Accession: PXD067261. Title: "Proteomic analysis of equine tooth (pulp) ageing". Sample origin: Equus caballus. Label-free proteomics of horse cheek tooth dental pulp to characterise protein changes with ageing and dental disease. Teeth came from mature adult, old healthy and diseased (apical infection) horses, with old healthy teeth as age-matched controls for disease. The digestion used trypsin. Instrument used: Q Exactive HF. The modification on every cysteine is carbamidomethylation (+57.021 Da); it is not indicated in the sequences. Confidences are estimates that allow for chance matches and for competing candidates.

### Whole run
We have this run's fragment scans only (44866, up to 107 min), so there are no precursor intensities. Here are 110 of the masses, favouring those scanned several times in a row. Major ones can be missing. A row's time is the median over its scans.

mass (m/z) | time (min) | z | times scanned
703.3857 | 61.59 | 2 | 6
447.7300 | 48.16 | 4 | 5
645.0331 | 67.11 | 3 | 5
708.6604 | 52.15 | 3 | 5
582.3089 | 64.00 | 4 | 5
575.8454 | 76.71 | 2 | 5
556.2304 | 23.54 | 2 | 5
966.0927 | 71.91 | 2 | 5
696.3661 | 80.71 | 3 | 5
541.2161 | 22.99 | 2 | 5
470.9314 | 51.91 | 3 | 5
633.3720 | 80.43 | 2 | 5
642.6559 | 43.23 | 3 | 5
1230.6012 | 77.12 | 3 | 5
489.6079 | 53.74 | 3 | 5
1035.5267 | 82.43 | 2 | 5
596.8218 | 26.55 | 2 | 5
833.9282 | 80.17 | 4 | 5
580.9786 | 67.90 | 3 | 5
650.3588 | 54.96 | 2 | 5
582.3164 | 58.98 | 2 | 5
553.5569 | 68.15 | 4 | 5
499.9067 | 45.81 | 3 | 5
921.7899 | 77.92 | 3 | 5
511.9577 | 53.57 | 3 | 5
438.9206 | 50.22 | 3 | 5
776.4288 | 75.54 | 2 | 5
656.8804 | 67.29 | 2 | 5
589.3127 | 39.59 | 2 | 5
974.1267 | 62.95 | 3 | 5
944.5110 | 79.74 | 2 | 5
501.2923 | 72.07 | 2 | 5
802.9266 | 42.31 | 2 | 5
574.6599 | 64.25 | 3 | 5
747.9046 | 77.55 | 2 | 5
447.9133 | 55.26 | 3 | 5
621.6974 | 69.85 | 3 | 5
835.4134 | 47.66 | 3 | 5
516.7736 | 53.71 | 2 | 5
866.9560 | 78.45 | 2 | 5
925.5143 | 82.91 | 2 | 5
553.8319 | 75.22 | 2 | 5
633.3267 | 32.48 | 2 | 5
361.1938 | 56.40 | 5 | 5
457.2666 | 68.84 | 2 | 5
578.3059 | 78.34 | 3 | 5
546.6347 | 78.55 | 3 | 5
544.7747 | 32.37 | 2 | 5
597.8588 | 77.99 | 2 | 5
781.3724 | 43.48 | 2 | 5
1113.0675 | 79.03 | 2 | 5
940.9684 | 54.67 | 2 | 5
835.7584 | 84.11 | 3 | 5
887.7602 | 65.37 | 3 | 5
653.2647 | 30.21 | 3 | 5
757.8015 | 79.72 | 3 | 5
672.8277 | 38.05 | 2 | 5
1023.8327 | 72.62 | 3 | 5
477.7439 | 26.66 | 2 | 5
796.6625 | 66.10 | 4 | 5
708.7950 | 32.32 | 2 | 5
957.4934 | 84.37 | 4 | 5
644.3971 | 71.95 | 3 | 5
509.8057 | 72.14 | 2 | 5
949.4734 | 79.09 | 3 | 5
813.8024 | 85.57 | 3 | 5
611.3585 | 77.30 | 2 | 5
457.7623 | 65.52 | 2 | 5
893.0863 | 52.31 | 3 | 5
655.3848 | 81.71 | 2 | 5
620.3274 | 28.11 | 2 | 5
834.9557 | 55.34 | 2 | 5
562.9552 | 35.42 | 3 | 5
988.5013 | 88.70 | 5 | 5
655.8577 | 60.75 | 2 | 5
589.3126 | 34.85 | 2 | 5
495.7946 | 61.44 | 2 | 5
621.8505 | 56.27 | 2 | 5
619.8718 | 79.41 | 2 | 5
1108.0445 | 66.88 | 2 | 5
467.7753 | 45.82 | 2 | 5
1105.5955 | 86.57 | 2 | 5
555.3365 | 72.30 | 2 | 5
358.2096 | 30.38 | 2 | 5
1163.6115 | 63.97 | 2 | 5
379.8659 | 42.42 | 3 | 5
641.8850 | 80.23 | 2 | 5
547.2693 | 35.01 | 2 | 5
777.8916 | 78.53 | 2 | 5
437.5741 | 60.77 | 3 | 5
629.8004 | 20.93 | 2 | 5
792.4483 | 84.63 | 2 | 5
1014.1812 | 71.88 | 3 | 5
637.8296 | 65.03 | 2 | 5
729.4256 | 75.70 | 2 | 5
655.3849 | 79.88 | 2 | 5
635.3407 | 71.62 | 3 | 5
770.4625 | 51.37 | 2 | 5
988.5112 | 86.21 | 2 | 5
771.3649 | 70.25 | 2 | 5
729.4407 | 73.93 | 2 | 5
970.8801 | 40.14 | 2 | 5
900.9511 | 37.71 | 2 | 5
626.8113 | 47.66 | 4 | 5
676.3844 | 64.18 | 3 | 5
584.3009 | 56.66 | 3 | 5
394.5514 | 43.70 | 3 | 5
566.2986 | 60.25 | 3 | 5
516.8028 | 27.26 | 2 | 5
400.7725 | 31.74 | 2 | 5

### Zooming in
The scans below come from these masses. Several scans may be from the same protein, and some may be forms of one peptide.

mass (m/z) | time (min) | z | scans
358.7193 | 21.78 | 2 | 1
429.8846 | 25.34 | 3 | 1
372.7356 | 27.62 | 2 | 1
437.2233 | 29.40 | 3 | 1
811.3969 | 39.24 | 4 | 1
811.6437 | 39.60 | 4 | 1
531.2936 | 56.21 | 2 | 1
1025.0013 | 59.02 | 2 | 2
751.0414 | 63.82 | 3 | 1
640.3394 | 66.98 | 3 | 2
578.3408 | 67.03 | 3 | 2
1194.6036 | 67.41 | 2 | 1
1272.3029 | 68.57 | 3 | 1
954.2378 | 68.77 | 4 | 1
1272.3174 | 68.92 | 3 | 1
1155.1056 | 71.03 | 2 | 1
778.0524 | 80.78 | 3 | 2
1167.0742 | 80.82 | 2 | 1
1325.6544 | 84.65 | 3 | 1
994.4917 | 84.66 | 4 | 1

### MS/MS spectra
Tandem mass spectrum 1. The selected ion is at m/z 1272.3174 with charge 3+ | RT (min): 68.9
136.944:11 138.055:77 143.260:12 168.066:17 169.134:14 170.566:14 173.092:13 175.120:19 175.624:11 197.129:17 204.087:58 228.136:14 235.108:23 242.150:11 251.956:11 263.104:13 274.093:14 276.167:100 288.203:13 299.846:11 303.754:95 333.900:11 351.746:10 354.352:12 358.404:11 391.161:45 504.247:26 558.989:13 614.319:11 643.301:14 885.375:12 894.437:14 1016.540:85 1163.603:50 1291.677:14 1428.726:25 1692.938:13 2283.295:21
Plausible peptides:
1) DFQLFKDGVAQEPVQVGSPTIEHQFPLGAVTSDTR isolated at M+1, probability 0.90
Protein: Alpha-1-B glycoprotein (A1BG, F6VJR6)
Peak labels:
  169.134 int PV-CO
  175.120 y1
  197.129 int PV
  228.136 int VQ
  235.108 a2
  242.150 int QL
  263.104 b2
  276.167 y2
  391.161 b3
  504.247 b4
  894.437 b7
  1016.540 y10
  1163.603 y11
  1291.677 y12
  1428.726 y13

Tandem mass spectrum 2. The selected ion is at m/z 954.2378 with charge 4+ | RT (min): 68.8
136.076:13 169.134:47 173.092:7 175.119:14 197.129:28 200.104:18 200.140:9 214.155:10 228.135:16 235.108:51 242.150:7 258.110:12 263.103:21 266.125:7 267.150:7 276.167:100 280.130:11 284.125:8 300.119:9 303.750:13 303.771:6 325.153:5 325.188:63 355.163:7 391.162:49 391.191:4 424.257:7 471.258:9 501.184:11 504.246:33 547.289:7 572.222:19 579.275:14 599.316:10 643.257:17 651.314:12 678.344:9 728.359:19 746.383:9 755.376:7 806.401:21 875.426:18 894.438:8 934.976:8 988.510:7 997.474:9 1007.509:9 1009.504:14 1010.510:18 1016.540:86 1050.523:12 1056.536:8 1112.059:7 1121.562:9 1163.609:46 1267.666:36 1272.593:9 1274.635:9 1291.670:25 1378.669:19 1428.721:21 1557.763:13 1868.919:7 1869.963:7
Plausible peptides:
1) DFQLFKDGVAQEPVQVGSPTIEHQFPLGAVTSDTR, probability 0.99
Protein: Alpha-1-B glycoprotein (A1BG, F6VJR6)
Peak labels:
  169.134 int PV-CO
  175.119 y1
  197.129 int PV
  200.104 int AQ
  200.140 int VQ-CO
  214.155 int QL-CO
  228.135 int VQ
  235.108 a2
  242.150 int QL
  258.110 int QE
  263.103 b2
  266.125 int HQ
  276.167 y2
  325.188 int PVQ
  355.163 int QEP
  391.162 b3
  391.191 y3
  424.257 int PVQV
  504.246 b4
  579.275 y5
  651.314 b5
  678.344 y6
  806.401 y8
  894.438 b7
  934.976 y17 2+
  1016.540 y10
  1050.523 b9
  1056.536 y20 2+
  1112.059 y21-NH3 2+
  1121.562 b10
  1163.609 y11
  1274.635 y12-NH3
  1291.670 y12
  1378.669 b12
  1428.721 y13
  1557.763 y14

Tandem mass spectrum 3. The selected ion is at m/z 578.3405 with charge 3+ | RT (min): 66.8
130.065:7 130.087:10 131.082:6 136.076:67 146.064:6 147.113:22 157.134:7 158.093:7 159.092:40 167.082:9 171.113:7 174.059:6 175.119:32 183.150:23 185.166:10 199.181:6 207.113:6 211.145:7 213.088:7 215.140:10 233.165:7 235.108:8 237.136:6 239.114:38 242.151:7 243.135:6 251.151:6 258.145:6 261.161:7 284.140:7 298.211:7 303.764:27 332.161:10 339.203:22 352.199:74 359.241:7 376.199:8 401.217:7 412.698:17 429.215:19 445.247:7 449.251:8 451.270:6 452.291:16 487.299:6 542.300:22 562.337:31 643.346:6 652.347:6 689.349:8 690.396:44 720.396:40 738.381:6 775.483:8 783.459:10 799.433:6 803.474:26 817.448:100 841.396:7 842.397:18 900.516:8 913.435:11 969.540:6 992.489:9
Plausible peptides:
1) THLPIQLLPPSFLEK, probability 0.99
Protein: Sulfotransferase (SULT1C4, A0A5F5PUX8)
Peak labels:
  130.087 y1-NH3
  147.113 y1
  183.150 int LP-CO
  207.113 int SF-CO
  211.145 int LP
  215.140 int LE-CO
  233.165 int FL-CO
  235.108 int SF
  239.114 b2
  242.151 int IQ
  243.135 int LE
  251.151 int HL
  258.145 y2-H2O
  261.161 int FL
  332.161 int PSF
  339.203 int PIQ
  352.199 b3
  429.215 int PPSF
  445.247 int PSFL
  449.251 b4
  452.291 int LPIQ
  542.300 int PPSFL
  562.337 b5
  690.396 b6
  720.396 y6
  775.483 a7
  799.433 y7-H2O
  803.474 b7
  817.448 y7

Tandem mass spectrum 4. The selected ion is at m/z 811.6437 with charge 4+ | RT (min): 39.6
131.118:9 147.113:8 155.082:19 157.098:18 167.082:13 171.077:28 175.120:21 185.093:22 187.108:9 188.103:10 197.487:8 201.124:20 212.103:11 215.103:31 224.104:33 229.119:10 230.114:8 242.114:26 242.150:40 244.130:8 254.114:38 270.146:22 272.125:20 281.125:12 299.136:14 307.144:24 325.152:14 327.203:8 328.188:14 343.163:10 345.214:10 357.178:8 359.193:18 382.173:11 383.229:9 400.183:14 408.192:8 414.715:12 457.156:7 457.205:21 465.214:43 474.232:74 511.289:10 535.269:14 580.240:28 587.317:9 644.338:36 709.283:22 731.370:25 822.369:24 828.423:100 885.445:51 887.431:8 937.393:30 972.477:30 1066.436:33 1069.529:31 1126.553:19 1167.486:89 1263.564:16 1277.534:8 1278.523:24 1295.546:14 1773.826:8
Plausible peptides: not identified

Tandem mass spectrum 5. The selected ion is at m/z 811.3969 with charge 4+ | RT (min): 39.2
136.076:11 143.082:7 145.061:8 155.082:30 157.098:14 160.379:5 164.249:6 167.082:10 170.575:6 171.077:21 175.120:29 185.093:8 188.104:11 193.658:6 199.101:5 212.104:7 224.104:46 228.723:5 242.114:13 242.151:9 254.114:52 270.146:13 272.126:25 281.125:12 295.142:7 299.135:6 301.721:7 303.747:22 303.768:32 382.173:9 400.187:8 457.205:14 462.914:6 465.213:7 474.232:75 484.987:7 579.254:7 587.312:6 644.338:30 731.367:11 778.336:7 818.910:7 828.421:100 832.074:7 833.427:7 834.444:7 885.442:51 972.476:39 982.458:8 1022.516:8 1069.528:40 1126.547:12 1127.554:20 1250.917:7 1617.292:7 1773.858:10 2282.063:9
Plausible peptides:
1) PSSFPKAMETTTTTTTTSTAAPATPSAGGAASSR, probability 0.20
2) SPNPALTFCVKTHDRLYYM(ox)VAPSAEAMR isolated at M+1, probability 0.15
3) SPNPALTFCVKTHDRLYYMVAPSAEAM(ox)R isolated at M+1, probability 0.05
Peak labels for the first candidate:
  157.098 a2
  167.082 b2-H2O
  175.120 y1
  185.093 b2
  254.114 b3-H2O
  270.146 int PAT
  272.126 b3
  474.232 y5-NH3
  644.338 b6
  828.421 b8-H2O

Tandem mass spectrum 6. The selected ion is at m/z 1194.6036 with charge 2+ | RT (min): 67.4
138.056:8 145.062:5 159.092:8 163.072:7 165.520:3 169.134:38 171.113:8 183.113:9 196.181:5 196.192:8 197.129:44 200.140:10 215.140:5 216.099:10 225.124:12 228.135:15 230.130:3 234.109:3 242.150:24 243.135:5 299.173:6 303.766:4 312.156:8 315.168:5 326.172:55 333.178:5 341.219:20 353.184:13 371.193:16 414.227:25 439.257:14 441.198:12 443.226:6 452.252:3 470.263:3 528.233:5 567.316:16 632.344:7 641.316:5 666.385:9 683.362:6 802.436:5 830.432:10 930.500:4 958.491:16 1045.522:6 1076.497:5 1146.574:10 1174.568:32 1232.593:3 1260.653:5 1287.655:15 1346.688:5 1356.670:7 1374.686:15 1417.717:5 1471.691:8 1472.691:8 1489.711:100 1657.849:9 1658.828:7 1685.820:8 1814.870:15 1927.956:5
Plausible peptides:
1) AWRPTAFQSELSDPVELQVAGS, probability 0.99
Protein: Alpha-1-B glycoprotein (A1BG, F6VJR6)
Peak labels:
  145.062 y2-H2O
  159.092 Imm-W
  163.072 y2
  169.134 int PV-CO
  171.113 int VA
  197.129 int PV
  200.140 int QV-CO
  215.140 int EL-CO
  216.099 y3-H2O
  225.124 int EL-H2O
  228.135 int QV
  230.130 a2
  234.109 y3
  242.150 int LQ
  243.135 int EL
  299.173 int QVA
  312.156 int DPV
  315.168 y4-H2O
  326.172 int PVE
  333.178 y4
  341.219 int LQV
  353.184 int ELQ-H2O
  371.193 int ELQ
  414.227 b3
  439.257 int PVEL
  441.198 int DPVE
  443.226 y5-H2O
  470.263 int VELQ
  567.316 int PVELQ
  666.385 int PVELQV
  683.362 b6
  802.436 y8
  830.432 b7
  930.500 a8
  958.491 b8
  1045.522 b9
  1146.574 a10
  1174.568 b10
  1287.655 b11
  1346.688 a12
  1356.670 b12-H2O
  1374.686 b12
  1471.691 b13-H2O
  1472.691 b13-NH3
  1489.711 b13
  1657.849 a15
  1685.820 b15
  1814.870 b16
  1927.956 b17

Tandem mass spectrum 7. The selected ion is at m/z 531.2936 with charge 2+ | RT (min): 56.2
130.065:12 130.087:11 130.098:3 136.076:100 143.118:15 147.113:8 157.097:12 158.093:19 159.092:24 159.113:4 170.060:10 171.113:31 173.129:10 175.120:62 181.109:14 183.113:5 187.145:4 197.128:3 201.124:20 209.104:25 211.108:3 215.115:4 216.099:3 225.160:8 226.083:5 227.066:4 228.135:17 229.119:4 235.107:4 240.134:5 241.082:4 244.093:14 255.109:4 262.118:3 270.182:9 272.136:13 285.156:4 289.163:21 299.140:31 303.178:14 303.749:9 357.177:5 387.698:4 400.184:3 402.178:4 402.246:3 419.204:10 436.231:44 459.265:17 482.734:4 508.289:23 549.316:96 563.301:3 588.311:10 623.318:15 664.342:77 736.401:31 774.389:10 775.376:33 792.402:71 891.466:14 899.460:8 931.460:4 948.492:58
Plausible peptides:
1) LGVQDLFNR, probability 0.99
Protein: Leukocyte elastase inhibitor (SERPINB1, P05619)
Peak labels:
  143.118 a2
  157.097 int GV
  158.093 y1-NH3
  171.113 b2
  175.120 y1
  201.124 int DL-CO
  216.099 int QD-CO
  228.135 int VQ
  229.119 int DL
  244.093 int QD
  262.118 int FN
  270.182 b3
  272.136 y2-NH3
  285.156 int GVQ
  289.163 y2
  357.177 int QDL
  387.698 y6-H2O 2+
  400.184 int GVQD
  419.204 y3-NH3
  436.231 y3
  549.316 y4
  664.342 y5
  774.389 y6-H2O
  775.376 y6-NH3
  792.402 y6
  891.466 y7
  931.460 y8-NH3
  948.492 y8
Likely interfering peptide: YYLDFSVR (2+), giving y4 508.289, y5 623.318, y6 736.401, y7 899.460

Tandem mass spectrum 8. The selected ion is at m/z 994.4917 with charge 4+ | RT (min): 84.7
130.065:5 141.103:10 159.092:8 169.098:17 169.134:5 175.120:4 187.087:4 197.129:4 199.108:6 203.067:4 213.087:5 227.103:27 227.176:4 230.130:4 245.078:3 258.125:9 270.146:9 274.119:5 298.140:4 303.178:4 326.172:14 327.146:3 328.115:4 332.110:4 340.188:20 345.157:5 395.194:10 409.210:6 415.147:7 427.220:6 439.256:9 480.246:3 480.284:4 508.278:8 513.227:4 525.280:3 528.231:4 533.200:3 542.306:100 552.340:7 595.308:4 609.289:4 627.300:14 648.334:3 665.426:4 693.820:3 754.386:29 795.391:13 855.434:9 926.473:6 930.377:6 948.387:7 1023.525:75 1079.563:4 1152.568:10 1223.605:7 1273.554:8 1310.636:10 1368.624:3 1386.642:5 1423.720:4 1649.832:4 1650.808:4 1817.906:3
Plausible peptides:
1) AWSWSGDSAPVELLLSDETLPAPELSAEPATPDPAAGAR, probability 0.99
Protein: Alpha-1-B glycoprotein (A1BG, F6VJR6)
Peak labels:
  141.103 int AP-CO
  159.092 Imm-W
  169.098 int AP
  169.134 int PV-CO
  175.120 y1
  197.129 int PV
  199.108 int TP
  203.067 int DS
  213.087 int PD
  227.103 int PE
  227.176 int LL
  230.130 a2
  245.078 int DE
  258.125 b2
  270.146 int PAT
  274.119 int WS
  298.140 int APE
  303.178 y3
  326.172 int PVE
  327.146 b3-H2O
  332.110 int SDE
  340.188 int PEL
  345.157 b3
  395.194 int PAPE
  427.220 int PELS
  439.256 int PVEL
  508.278 int PAPEL
  513.227 b4-H2O
  525.280 y6-NH3
  542.306 y6
  552.340 int PVELL
  595.308 int PAPELS
  627.300 int PELSAE
  665.426 int PVELLL
  754.386 y8
  855.434 y9
  926.473 y10
  930.377 b9-H2O
  948.387 b9
  1023.525 y11
  1152.568 y12
  1223.605 y13
  1273.554 b12
  1310.636 y14
  1368.624 b13-H2O
  1386.642 b13
  1423.720 y15
  1649.832 y17
  1817.906 y19

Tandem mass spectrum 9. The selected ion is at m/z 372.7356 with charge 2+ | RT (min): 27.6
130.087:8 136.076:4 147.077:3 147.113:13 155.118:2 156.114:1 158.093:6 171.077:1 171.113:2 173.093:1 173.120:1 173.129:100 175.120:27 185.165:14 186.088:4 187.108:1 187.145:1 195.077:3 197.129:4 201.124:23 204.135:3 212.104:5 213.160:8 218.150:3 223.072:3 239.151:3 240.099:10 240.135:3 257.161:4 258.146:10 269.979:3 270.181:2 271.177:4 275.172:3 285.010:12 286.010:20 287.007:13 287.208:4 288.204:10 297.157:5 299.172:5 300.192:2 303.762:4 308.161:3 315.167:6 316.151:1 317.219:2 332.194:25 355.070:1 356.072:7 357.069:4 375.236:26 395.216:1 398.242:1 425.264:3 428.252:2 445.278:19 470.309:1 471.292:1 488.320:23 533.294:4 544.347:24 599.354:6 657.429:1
Plausible peptides:
1) SLVLGQK, probability 0.99
Protein: MacroH2A.2 histone (MACROH2A2, F7E3F2)
Peak labels:
  130.087 y1-NH3
  147.113 y1
  158.093 int GQ-CO
  171.113 int LG
  173.129 a2
  185.165 int LV-CO
  186.088 int GQ
  201.124 b2
  213.160 int LV
  257.161 y2-H2O
  258.146 y2-NH3
  270.181 int VLG
  275.172 y2
  299.172 int LGQ
  300.192 b3
  315.167 y3-NH3
  332.194 y3
  398.242 int VLGQ
  428.252 y4-NH3
  445.278 y4
  544.347 y5
  657.429 y6

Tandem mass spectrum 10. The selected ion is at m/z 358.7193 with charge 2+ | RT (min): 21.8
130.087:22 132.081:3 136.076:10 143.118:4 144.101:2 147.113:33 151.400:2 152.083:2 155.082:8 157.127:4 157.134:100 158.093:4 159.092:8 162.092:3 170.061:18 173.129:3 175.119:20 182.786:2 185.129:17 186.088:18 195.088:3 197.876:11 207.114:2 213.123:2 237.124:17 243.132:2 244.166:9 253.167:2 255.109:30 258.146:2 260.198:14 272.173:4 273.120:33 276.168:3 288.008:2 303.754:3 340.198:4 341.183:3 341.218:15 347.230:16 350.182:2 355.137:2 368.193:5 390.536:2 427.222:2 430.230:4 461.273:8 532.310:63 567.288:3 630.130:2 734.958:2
Plausible peptides:
1) AIANSLK, probability 0.99
Protein: ATP synthase peripheral stalk subunit d (ATP5PD, A0A9L0TAI0)
Peak labels:
  130.087 y1-NH3
  147.113 y1
  157.134 a2
  158.093 int AN-CO
  185.129 b2
  186.088 int AN
  255.109 int ANS-H2O
  258.146 y5-NH3 2+
  260.198 y2
  273.120 int ANS
  347.230 y3
  461.273 y4
  532.310 y5

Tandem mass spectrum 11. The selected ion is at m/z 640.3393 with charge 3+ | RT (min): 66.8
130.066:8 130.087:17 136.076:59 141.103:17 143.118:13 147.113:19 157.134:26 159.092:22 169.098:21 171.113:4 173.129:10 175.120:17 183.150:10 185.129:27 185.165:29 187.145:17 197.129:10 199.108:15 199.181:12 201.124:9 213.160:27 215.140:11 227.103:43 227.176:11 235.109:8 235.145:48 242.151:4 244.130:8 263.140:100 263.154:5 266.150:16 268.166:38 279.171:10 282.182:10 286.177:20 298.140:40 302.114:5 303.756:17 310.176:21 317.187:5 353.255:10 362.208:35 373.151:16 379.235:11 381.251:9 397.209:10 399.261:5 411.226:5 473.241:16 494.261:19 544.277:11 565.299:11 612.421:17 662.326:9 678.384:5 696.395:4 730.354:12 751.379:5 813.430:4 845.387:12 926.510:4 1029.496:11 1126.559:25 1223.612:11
Plausible peptides:
1) LATLPEAPPAIDWAYYK, probability 0.99
Protein: ATP synthase peripheral stalk subunit d (ATP5PD, A0A9L0TAI0)
Peak labels:
  130.087 y1-NH3
  136.076 Imm-Y
  147.113 y1
  157.134 a2
  159.092 Imm-W
  185.129 b2
  266.150 int APP
  268.166 b3-H2O
  282.182 int PAI
  286.177 b3
  298.140 int PEA
  310.176 y2
  373.151 int DWA
  379.235 int PPAI
  381.251 b4-H2O
  397.209 int PAID
  399.261 b4
  411.226 int LPEA
  473.241 y3
  494.261 int PPAID
  544.277 y4
  678.384 b7-H2O
  696.395 b7
  730.354 y5
  845.387 y6
  1126.559 y9
  1223.612 y10

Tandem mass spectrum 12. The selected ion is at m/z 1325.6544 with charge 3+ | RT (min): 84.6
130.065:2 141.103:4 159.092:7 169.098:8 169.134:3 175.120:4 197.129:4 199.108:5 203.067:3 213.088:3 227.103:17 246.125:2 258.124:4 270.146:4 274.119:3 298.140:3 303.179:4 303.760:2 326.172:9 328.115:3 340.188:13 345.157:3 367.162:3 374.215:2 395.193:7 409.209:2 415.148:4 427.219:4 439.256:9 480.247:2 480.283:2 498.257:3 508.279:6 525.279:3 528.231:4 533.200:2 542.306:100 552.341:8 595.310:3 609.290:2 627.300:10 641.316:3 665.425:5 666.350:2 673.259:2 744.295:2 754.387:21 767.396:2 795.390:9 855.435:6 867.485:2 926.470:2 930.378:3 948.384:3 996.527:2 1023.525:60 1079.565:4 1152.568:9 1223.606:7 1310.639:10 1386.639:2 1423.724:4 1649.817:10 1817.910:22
The same neutral mass as scan 8, at another charge and at about the same time. Shared peaks include scan 8's y10, y11, y12, y13, y14, y15, y17 and y19.
Plausible peptides:
1) AWSWSGDSAPVELLLSDETLPAPELSAEPATPDPAAGAR, probability 0.90
Protein: Alpha-1-B glycoprotein (A1BG, F6VJR6)
Peak labels:
  141.103 int AP-CO
  159.092 Imm-W
  169.098 int AP
  169.134 int PV-CO
  175.120 y1
  197.129 int PV
  199.108 int TP
  203.067 int DS
  213.088 int PD
  227.103 int PE
  246.125 int WS-CO
  258.124 b2
  270.146 int PAT
  274.119 int WS
  298.140 int APE
  303.179 y3
  326.172 int PVE
  340.188 int PEL
  345.157 b3
  374.215 y4
  395.193 int PAPE
  427.219 int PELS
  439.256 int PVEL
  498.257 int PELSA
  508.279 int PAPEL
  525.279 y6-NH3
  542.306 y6
  552.341 int PVELL
  595.310 int PAPELS
  627.300 int PELSAE
  665.425 int PVELLL
  754.387 y8
  855.435 y9
  926.470 y10
  930.378 b9-H2O
  948.384 b9
  1023.525 y11
  1152.568 y12
  1223.606 y13
  1310.639 y14
  1386.639 b13
  1423.724 y15
  1649.817 y17
  1817.910 y19

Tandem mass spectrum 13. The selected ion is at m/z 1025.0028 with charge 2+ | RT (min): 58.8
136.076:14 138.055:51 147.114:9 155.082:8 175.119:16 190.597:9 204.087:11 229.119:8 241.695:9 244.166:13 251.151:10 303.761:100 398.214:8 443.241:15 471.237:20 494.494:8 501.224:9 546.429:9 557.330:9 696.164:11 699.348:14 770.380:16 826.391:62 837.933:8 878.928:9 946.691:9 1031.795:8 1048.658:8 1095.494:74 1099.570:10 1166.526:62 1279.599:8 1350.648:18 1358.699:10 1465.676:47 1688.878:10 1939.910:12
Plausible peptides:
1) VSFHLDALAPGDGGLYTCR, probability 0.90
Protein: Alpha-1-B glycoprotein (A1BG, F6VJR6)
Peak labels:
  136.076 Imm-Y
  155.082 int PG
  175.119 y1
  229.119 int LD
  251.151 int HL
  443.241 a4
  471.237 b4
  699.348 b6
  770.380 b7
  826.391 y7
  1095.494 y10
  1166.526 y11
  1279.599 y12
  1350.648 y13
  1465.676 y14

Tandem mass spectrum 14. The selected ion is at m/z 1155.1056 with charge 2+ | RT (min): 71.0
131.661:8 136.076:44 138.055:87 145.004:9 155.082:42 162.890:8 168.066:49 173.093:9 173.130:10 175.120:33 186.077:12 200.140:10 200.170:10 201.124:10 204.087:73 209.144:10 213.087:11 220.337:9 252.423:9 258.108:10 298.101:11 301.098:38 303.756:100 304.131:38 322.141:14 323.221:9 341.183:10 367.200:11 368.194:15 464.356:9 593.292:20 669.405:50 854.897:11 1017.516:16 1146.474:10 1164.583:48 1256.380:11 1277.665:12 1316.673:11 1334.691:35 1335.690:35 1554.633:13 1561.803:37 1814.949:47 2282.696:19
Plausible peptides:
1) SSFATPGVNLGLFCSTPGVALGR isolated at M+1, probability 0.90
Protein: Enoyl-CoA hydratase domain-containing protein 3, mitochondrial (ECHDC3, A0A5F5PHP4)
Peak labels:
  175.120 y1
  304.131 b3-H2O
  322.141 b3
  368.194 int PGVN
  669.405 y7
  1017.516 y10
  1164.583 y11
  1277.665 y12
  1316.673 y13-H2O
  1334.691 y13
  1335.690 y13 isotope
  1561.803 y15
  1814.949 y18

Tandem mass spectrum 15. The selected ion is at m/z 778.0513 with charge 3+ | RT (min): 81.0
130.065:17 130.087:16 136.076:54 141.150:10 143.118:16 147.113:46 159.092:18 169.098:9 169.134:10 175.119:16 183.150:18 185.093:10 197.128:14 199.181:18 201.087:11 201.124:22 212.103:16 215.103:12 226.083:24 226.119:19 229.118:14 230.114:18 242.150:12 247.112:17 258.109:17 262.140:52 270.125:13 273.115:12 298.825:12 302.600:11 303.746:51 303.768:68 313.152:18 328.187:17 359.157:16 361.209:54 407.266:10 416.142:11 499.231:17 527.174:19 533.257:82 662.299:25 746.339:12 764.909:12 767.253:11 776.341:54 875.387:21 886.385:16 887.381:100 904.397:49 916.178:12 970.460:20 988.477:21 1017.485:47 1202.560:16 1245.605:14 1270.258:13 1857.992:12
Plausible peptides:
1) AGTTWTQEIVDLIQNEGDVDK, probability 0.99
Protein: Sulfotransferase (SULT1C4, A0A5F5PUX8)
Peak labels:
  130.087 y1-NH3
  147.113 y1
  159.092 Imm-W
  201.124 int DL-CO
  212.103 b3-H2O
  215.103 int VD
  229.118 int DL
  230.114 b3
  242.150 int IQ
  258.109 int QE
  262.140 y2
  313.152 b4-H2O
  328.187 int IVD
  359.157 int TQE
  361.209 y3
  416.142 int NEGD
  499.231 b5-H2O
  533.257 y5
  662.299 y6
  746.339 b7
  776.341 y7
  875.387 b8
  886.385 y8-H2O
  887.381 y8-NH3
  904.397 y8
  970.460 b9-H2O
  988.477 b9
  1017.485 y9
  1202.560 b11
  1245.605 y11

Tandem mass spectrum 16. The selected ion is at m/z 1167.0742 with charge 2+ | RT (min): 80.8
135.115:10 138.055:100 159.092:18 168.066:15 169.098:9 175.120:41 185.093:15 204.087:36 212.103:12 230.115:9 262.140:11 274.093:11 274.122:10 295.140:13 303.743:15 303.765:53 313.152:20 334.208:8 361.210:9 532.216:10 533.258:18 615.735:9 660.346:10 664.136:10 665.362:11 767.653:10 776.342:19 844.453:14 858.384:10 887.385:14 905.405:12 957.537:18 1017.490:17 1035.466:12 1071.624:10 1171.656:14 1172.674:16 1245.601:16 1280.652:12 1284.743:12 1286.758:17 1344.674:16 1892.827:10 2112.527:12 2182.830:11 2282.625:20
Plausible peptides:
1) AGTTWTQEIVDLIQNEGDVDK isolated at M+1, probability 0.90
Protein: Sulfotransferase (SULT1C4, A0A5F5PUX8)
Peak labels:
  159.092 Imm-W
  212.103 b3-H2O
  230.115 b3
  262.140 y2
  313.152 b4-H2O
  361.210 y3
  533.258 y5
  776.342 y7
  887.385 y8-NH3
  1017.490 y9
  1245.601 y11
  1344.674 y12

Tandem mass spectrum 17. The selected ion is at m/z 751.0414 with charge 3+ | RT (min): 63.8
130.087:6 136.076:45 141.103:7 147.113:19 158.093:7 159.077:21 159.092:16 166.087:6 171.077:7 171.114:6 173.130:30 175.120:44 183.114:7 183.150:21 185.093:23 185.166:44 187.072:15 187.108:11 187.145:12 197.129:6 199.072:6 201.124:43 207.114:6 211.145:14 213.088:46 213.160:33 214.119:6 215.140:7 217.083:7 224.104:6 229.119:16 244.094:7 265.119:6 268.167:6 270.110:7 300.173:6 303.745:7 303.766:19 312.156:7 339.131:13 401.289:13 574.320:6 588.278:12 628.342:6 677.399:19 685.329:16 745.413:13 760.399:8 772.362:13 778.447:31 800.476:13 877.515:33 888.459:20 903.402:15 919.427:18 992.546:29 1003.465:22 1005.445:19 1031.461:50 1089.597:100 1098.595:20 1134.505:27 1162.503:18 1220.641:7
Plausible peptides:
1) DATLRCEGQMPDVTFELLR, probability 0.90
Protein: Alpha-1-B glycoprotein (A1BG, F6VJR6)
Peak labels:
  158.093 y1-NH3
  159.077 a2
  175.120 y1
  187.072 b2
  270.110 b3-H2O
  312.156 int PDV
  401.289 y3
  677.399 y5
  778.447 y6
  877.515 y7
  903.402 b8
  992.546 y8
  1003.465 a9
  1031.461 b9
  1089.597 y9
  1134.505 a10
  1162.503 b10
  1220.641 y10

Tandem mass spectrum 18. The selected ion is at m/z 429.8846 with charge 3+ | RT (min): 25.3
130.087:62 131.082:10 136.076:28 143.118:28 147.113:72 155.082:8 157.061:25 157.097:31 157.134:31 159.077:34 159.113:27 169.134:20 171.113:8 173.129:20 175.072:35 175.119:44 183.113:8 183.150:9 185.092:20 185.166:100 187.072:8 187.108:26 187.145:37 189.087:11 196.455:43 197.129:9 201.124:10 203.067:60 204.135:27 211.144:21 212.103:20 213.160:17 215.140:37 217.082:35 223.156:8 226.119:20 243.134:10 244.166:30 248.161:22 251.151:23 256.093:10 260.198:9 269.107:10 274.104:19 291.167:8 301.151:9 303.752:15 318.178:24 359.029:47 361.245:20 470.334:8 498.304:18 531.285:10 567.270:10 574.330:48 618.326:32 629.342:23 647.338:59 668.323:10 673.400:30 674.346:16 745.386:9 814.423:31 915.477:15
Plausible peptides:
1) VSDATGQMHLTK, probability 0.99
Protein: Macrophage-capping protein (CAPG, A0A3Q2H7R9)
Peak labels:
  130.087 y1-NH3
  147.113 y1
  159.113 a2
  187.108 b2
  248.161 y2
  361.245 y3
  498.304 y4
  629.342 y5
  814.423 y7
  915.477 y8

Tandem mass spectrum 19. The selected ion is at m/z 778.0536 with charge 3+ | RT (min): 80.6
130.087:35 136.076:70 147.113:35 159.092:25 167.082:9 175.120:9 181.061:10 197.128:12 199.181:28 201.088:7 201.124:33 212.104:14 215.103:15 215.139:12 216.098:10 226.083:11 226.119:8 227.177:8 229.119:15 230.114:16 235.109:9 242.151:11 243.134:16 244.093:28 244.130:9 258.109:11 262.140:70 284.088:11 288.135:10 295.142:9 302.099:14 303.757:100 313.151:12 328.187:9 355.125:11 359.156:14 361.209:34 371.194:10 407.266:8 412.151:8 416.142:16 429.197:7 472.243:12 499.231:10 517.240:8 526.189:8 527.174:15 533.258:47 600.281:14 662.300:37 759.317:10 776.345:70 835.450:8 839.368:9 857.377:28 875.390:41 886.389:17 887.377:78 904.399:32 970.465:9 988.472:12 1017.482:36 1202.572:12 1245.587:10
Same precursor as scan 15 and at about the same time. The peaks in common include scan 15's y2, y3, y5, y6, y7, y8, y9 and y11.
Plausible peptides:
1) AGTTWTQEIVDLIQNEGDVDK, probability 0.99
Protein: Sulfotransferase (SULT1C4, A0A5F5PUX8)
Peak labels:
  130.087 y1-NH3
  147.113 y1
  159.092 Imm-W
  199.181 int LI-CO
  201.124 int DL-CO
  212.104 b3-H2O
  215.103 int VD
  215.139 int EI-CO
  216.098 int NE-CO
  226.083 int NE-H2O
  227.177 int LI
  229.119 int DL
  230.114 b3
  242.151 int IQ
  243.134 int EI
  244.093 int NE
  244.130 y2-H2O
  258.109 int QE
  262.140 y2
  284.088 int EGD-H2O
  288.135 int TW
  302.099 int EGD
  313.151 b4-H2O
  328.187 int IVD
  359.156 int TQE
  361.209 y3
  371.194 int QEI
  416.142 int NEGD
  472.243 int TQEI
  499.231 b5-H2O
  517.240 b5
  533.258 y5
  600.281 b6-H2O
  662.300 y6
  759.317 y7-NH3
  776.345 y7
  857.377 b8-H2O
  875.390 b8
  886.389 y8-H2O
  887.377 y8-NH3
  904.399 y8
  970.465 b9-H2O
  988.472 b9
  1017.482 y9
  1202.572 b11
  1245.587 y11

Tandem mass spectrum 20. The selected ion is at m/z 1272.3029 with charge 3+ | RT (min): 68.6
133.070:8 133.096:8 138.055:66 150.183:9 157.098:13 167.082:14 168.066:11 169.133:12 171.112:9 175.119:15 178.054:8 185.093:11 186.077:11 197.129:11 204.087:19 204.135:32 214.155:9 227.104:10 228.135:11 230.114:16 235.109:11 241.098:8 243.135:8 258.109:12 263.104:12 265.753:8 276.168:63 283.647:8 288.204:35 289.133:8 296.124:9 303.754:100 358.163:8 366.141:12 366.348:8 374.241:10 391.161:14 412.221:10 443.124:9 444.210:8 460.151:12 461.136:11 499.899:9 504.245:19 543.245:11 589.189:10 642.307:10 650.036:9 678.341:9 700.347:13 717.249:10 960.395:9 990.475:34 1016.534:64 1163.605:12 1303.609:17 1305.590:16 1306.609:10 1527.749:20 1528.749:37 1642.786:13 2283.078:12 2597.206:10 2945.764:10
Plausible peptides:
1) DFQLFKDGVAQ(deam)EPVQVGSPTIEHQFPLGAVTSDTR, probability 0.15
2) DFQLFKDGVAQEPVQVGSPTIEHQ(deam)FPLGAVTSDTR, probability 0.15
3) DFQLFKDGVAQEPVQ(deam)VGSPTIEHQFPLGAVTSDTR, probability 0.15
4) DFQLFKDGVAQEPVQVGSPTIEHQFPLGAVTSDTR isolated at M+1, probability 0.10
Either deamidation, or the instrument picked a heavier isotope.
Protein: Alpha-1-B glycoprotein (A1BG, F6VJR6), if the peptide is right
Peak labels for the first candidate:
  175.119 y1
  228.135 int GVA
  235.109 a2
  263.104 b2
  276.168 y2
  391.161 b3
  504.245 b4
  678.341 y6
  1016.534 y10
  1163.605 y11

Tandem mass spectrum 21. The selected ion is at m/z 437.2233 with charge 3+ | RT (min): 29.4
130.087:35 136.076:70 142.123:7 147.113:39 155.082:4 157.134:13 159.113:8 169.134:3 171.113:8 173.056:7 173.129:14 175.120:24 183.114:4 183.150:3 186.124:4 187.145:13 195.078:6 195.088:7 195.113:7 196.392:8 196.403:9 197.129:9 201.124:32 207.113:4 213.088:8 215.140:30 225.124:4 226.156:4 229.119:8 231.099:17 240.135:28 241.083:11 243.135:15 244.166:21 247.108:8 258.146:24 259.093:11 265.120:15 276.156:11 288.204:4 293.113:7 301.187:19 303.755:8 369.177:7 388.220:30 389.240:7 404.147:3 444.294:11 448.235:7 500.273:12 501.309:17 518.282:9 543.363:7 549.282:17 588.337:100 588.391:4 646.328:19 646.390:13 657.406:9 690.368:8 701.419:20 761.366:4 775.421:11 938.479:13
Plausible peptides:
1) IEEYEKELEK, probability 0.99
Protein: ATP synthase peripheral stalk subunit d (ATP5PD, A0A9L0TAI0)
Peak labels:
  130.087 y1-NH3
  136.076 Imm-Y
  147.113 y1
  215.140 a2
  225.124 b2-H2O
  243.135 b2
  258.146 y2-H2O
  276.156 y2
  388.220 y6 2+
  389.240 y3
  500.273 y4-H2O
  518.282 y4
  775.421 y6
  938.479 y7
Likely interfering peptide: GDISISGPK (2+), giving b2 173.056, y2 244.166, y3 301.187, y5 501.309, y6 588.337, y7 701.419

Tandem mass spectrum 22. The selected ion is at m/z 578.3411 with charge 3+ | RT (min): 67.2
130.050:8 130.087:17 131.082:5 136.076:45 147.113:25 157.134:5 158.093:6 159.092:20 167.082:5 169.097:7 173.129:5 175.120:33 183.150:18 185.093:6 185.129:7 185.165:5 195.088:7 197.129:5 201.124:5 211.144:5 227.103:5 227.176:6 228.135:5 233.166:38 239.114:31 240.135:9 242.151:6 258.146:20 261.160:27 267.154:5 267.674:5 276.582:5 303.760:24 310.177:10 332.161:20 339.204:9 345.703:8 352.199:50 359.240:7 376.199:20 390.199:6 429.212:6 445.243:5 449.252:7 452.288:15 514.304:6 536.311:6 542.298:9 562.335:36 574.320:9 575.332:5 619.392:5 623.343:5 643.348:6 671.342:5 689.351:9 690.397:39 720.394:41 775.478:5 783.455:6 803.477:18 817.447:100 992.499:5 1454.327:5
Same precursor as scan 3 and at about the same time. Recurring here: that scan's b3, b4, b5, b6, b7, y1, y6 and y7.
Plausible peptides:
1) THLPIQLLPPSFLEK, probability 0.99
Protein: Sulfotransferase (SULT1C4, A0A5F5PUX8)
Peak labels:
  130.087 y1-NH3
  147.113 y1
  167.082 int PS-H2O
  183.150 int LP-CO
  185.093 int PS
  211.144 int LP
  227.176 int LL
  233.166 int FL-CO
  239.114 b2
  242.151 int IQ
  258.146 y2-H2O
  261.160 int FL
  332.161 int PSF
  339.204 int PIQ
  345.703 b6 2+
  352.199 b3
  429.212 int PPSF
  445.243 int PSFL
  449.252 b4
  452.288 int LPIQ
  536.311 y4
  542.298 int PPSFL
  562.335 b5
  623.343 y5
  671.342 int PPSFLE
  690.397 b6
  720.394 y6
  803.477 b7
  817.447 y7

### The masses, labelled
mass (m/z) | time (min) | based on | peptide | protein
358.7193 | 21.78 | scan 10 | AIANSLK | ATP5PD
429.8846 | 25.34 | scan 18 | VSDATGQMHLTK | CAPG
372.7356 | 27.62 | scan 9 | SLVLGQK | MACROH2A2
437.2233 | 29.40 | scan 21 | IEEYEKELEK | ATP5PD
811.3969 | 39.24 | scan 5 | PSSFPKAMETTTTTTTTSTAAPATPSAGGAASSR (only a guess) | -
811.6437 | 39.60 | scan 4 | unknown | -
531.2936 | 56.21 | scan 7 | LGVQDLFNR | SERPINB1
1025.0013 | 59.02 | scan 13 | VSFHLDALAPGDGGLYTCR | A1BG
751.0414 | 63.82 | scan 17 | DATLRCEGQMPDVTFELLR | A1BG
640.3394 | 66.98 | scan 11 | LATLPEAPPAIDWAYYK | ATP5PD
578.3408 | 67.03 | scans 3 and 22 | THLPIQLLPPSFLEK | SULT1C4
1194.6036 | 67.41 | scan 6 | AWRPTAFQSELSDPVELQVAGS | A1BG
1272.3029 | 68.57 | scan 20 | DFQLFKDGVAQ(deam)EPVQVGSPTIEHQFPLGAVTSDTR (only a guess) | A1BG, if the peptide is right
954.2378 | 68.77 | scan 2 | DFQLFKDGVAQEPVQVGSPTIEHQFPLGAVTSDTR | A1BG
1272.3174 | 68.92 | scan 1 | DFQLFKDGVAQEPVQVGSPTIEHQFPLGAVTSDTR isolated at M+1 | A1BG
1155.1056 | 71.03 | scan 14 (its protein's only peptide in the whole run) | SSFATPGVNLGLFCSTPGVALGR isolated at M+1 | ECHDC3 (rests on one peptide)
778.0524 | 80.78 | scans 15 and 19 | AGTTWTQEIVDLIQNEGDVDK | SULT1C4
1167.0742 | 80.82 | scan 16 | AGTTWTQEIVDLIQNEGDVDK isolated at M+1 | SULT1C4
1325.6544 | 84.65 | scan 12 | AWSWSGDSAPVELLLSDETLPAPELSAEPATPDPAAGAR | A1BG
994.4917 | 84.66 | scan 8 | AWSWSGDSAPVELLLSDETLPAPELSAEPATPDPAAGAR | A1BG

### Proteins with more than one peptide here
- Scans 1, 2, 6, 8, 12, 13 and 17: 5 peptides of Alpha-1-B glycoprotein (A1BG, F6VJR6). These scans cover residues 57-91, 265-283, 292-330, 428-446 and 485-506 of its 506 residues. Scan 20 may belong here too.
- Scans 3, 15, 16, 19 and 22: 2 peptides of Sulfotransferase (SULT1C4, A0A5F5PUX8). These scans cover residues 52-72 and 110-124 of its 299 residues.
- Scans 10, 11 and 21: 3 peptides of ATP synthase peripheral stalk subunit d (ATP5PD, A0A9L0TAI0). These scans cover residues 64-70, 80-96 and 150-159 of its 199 residues.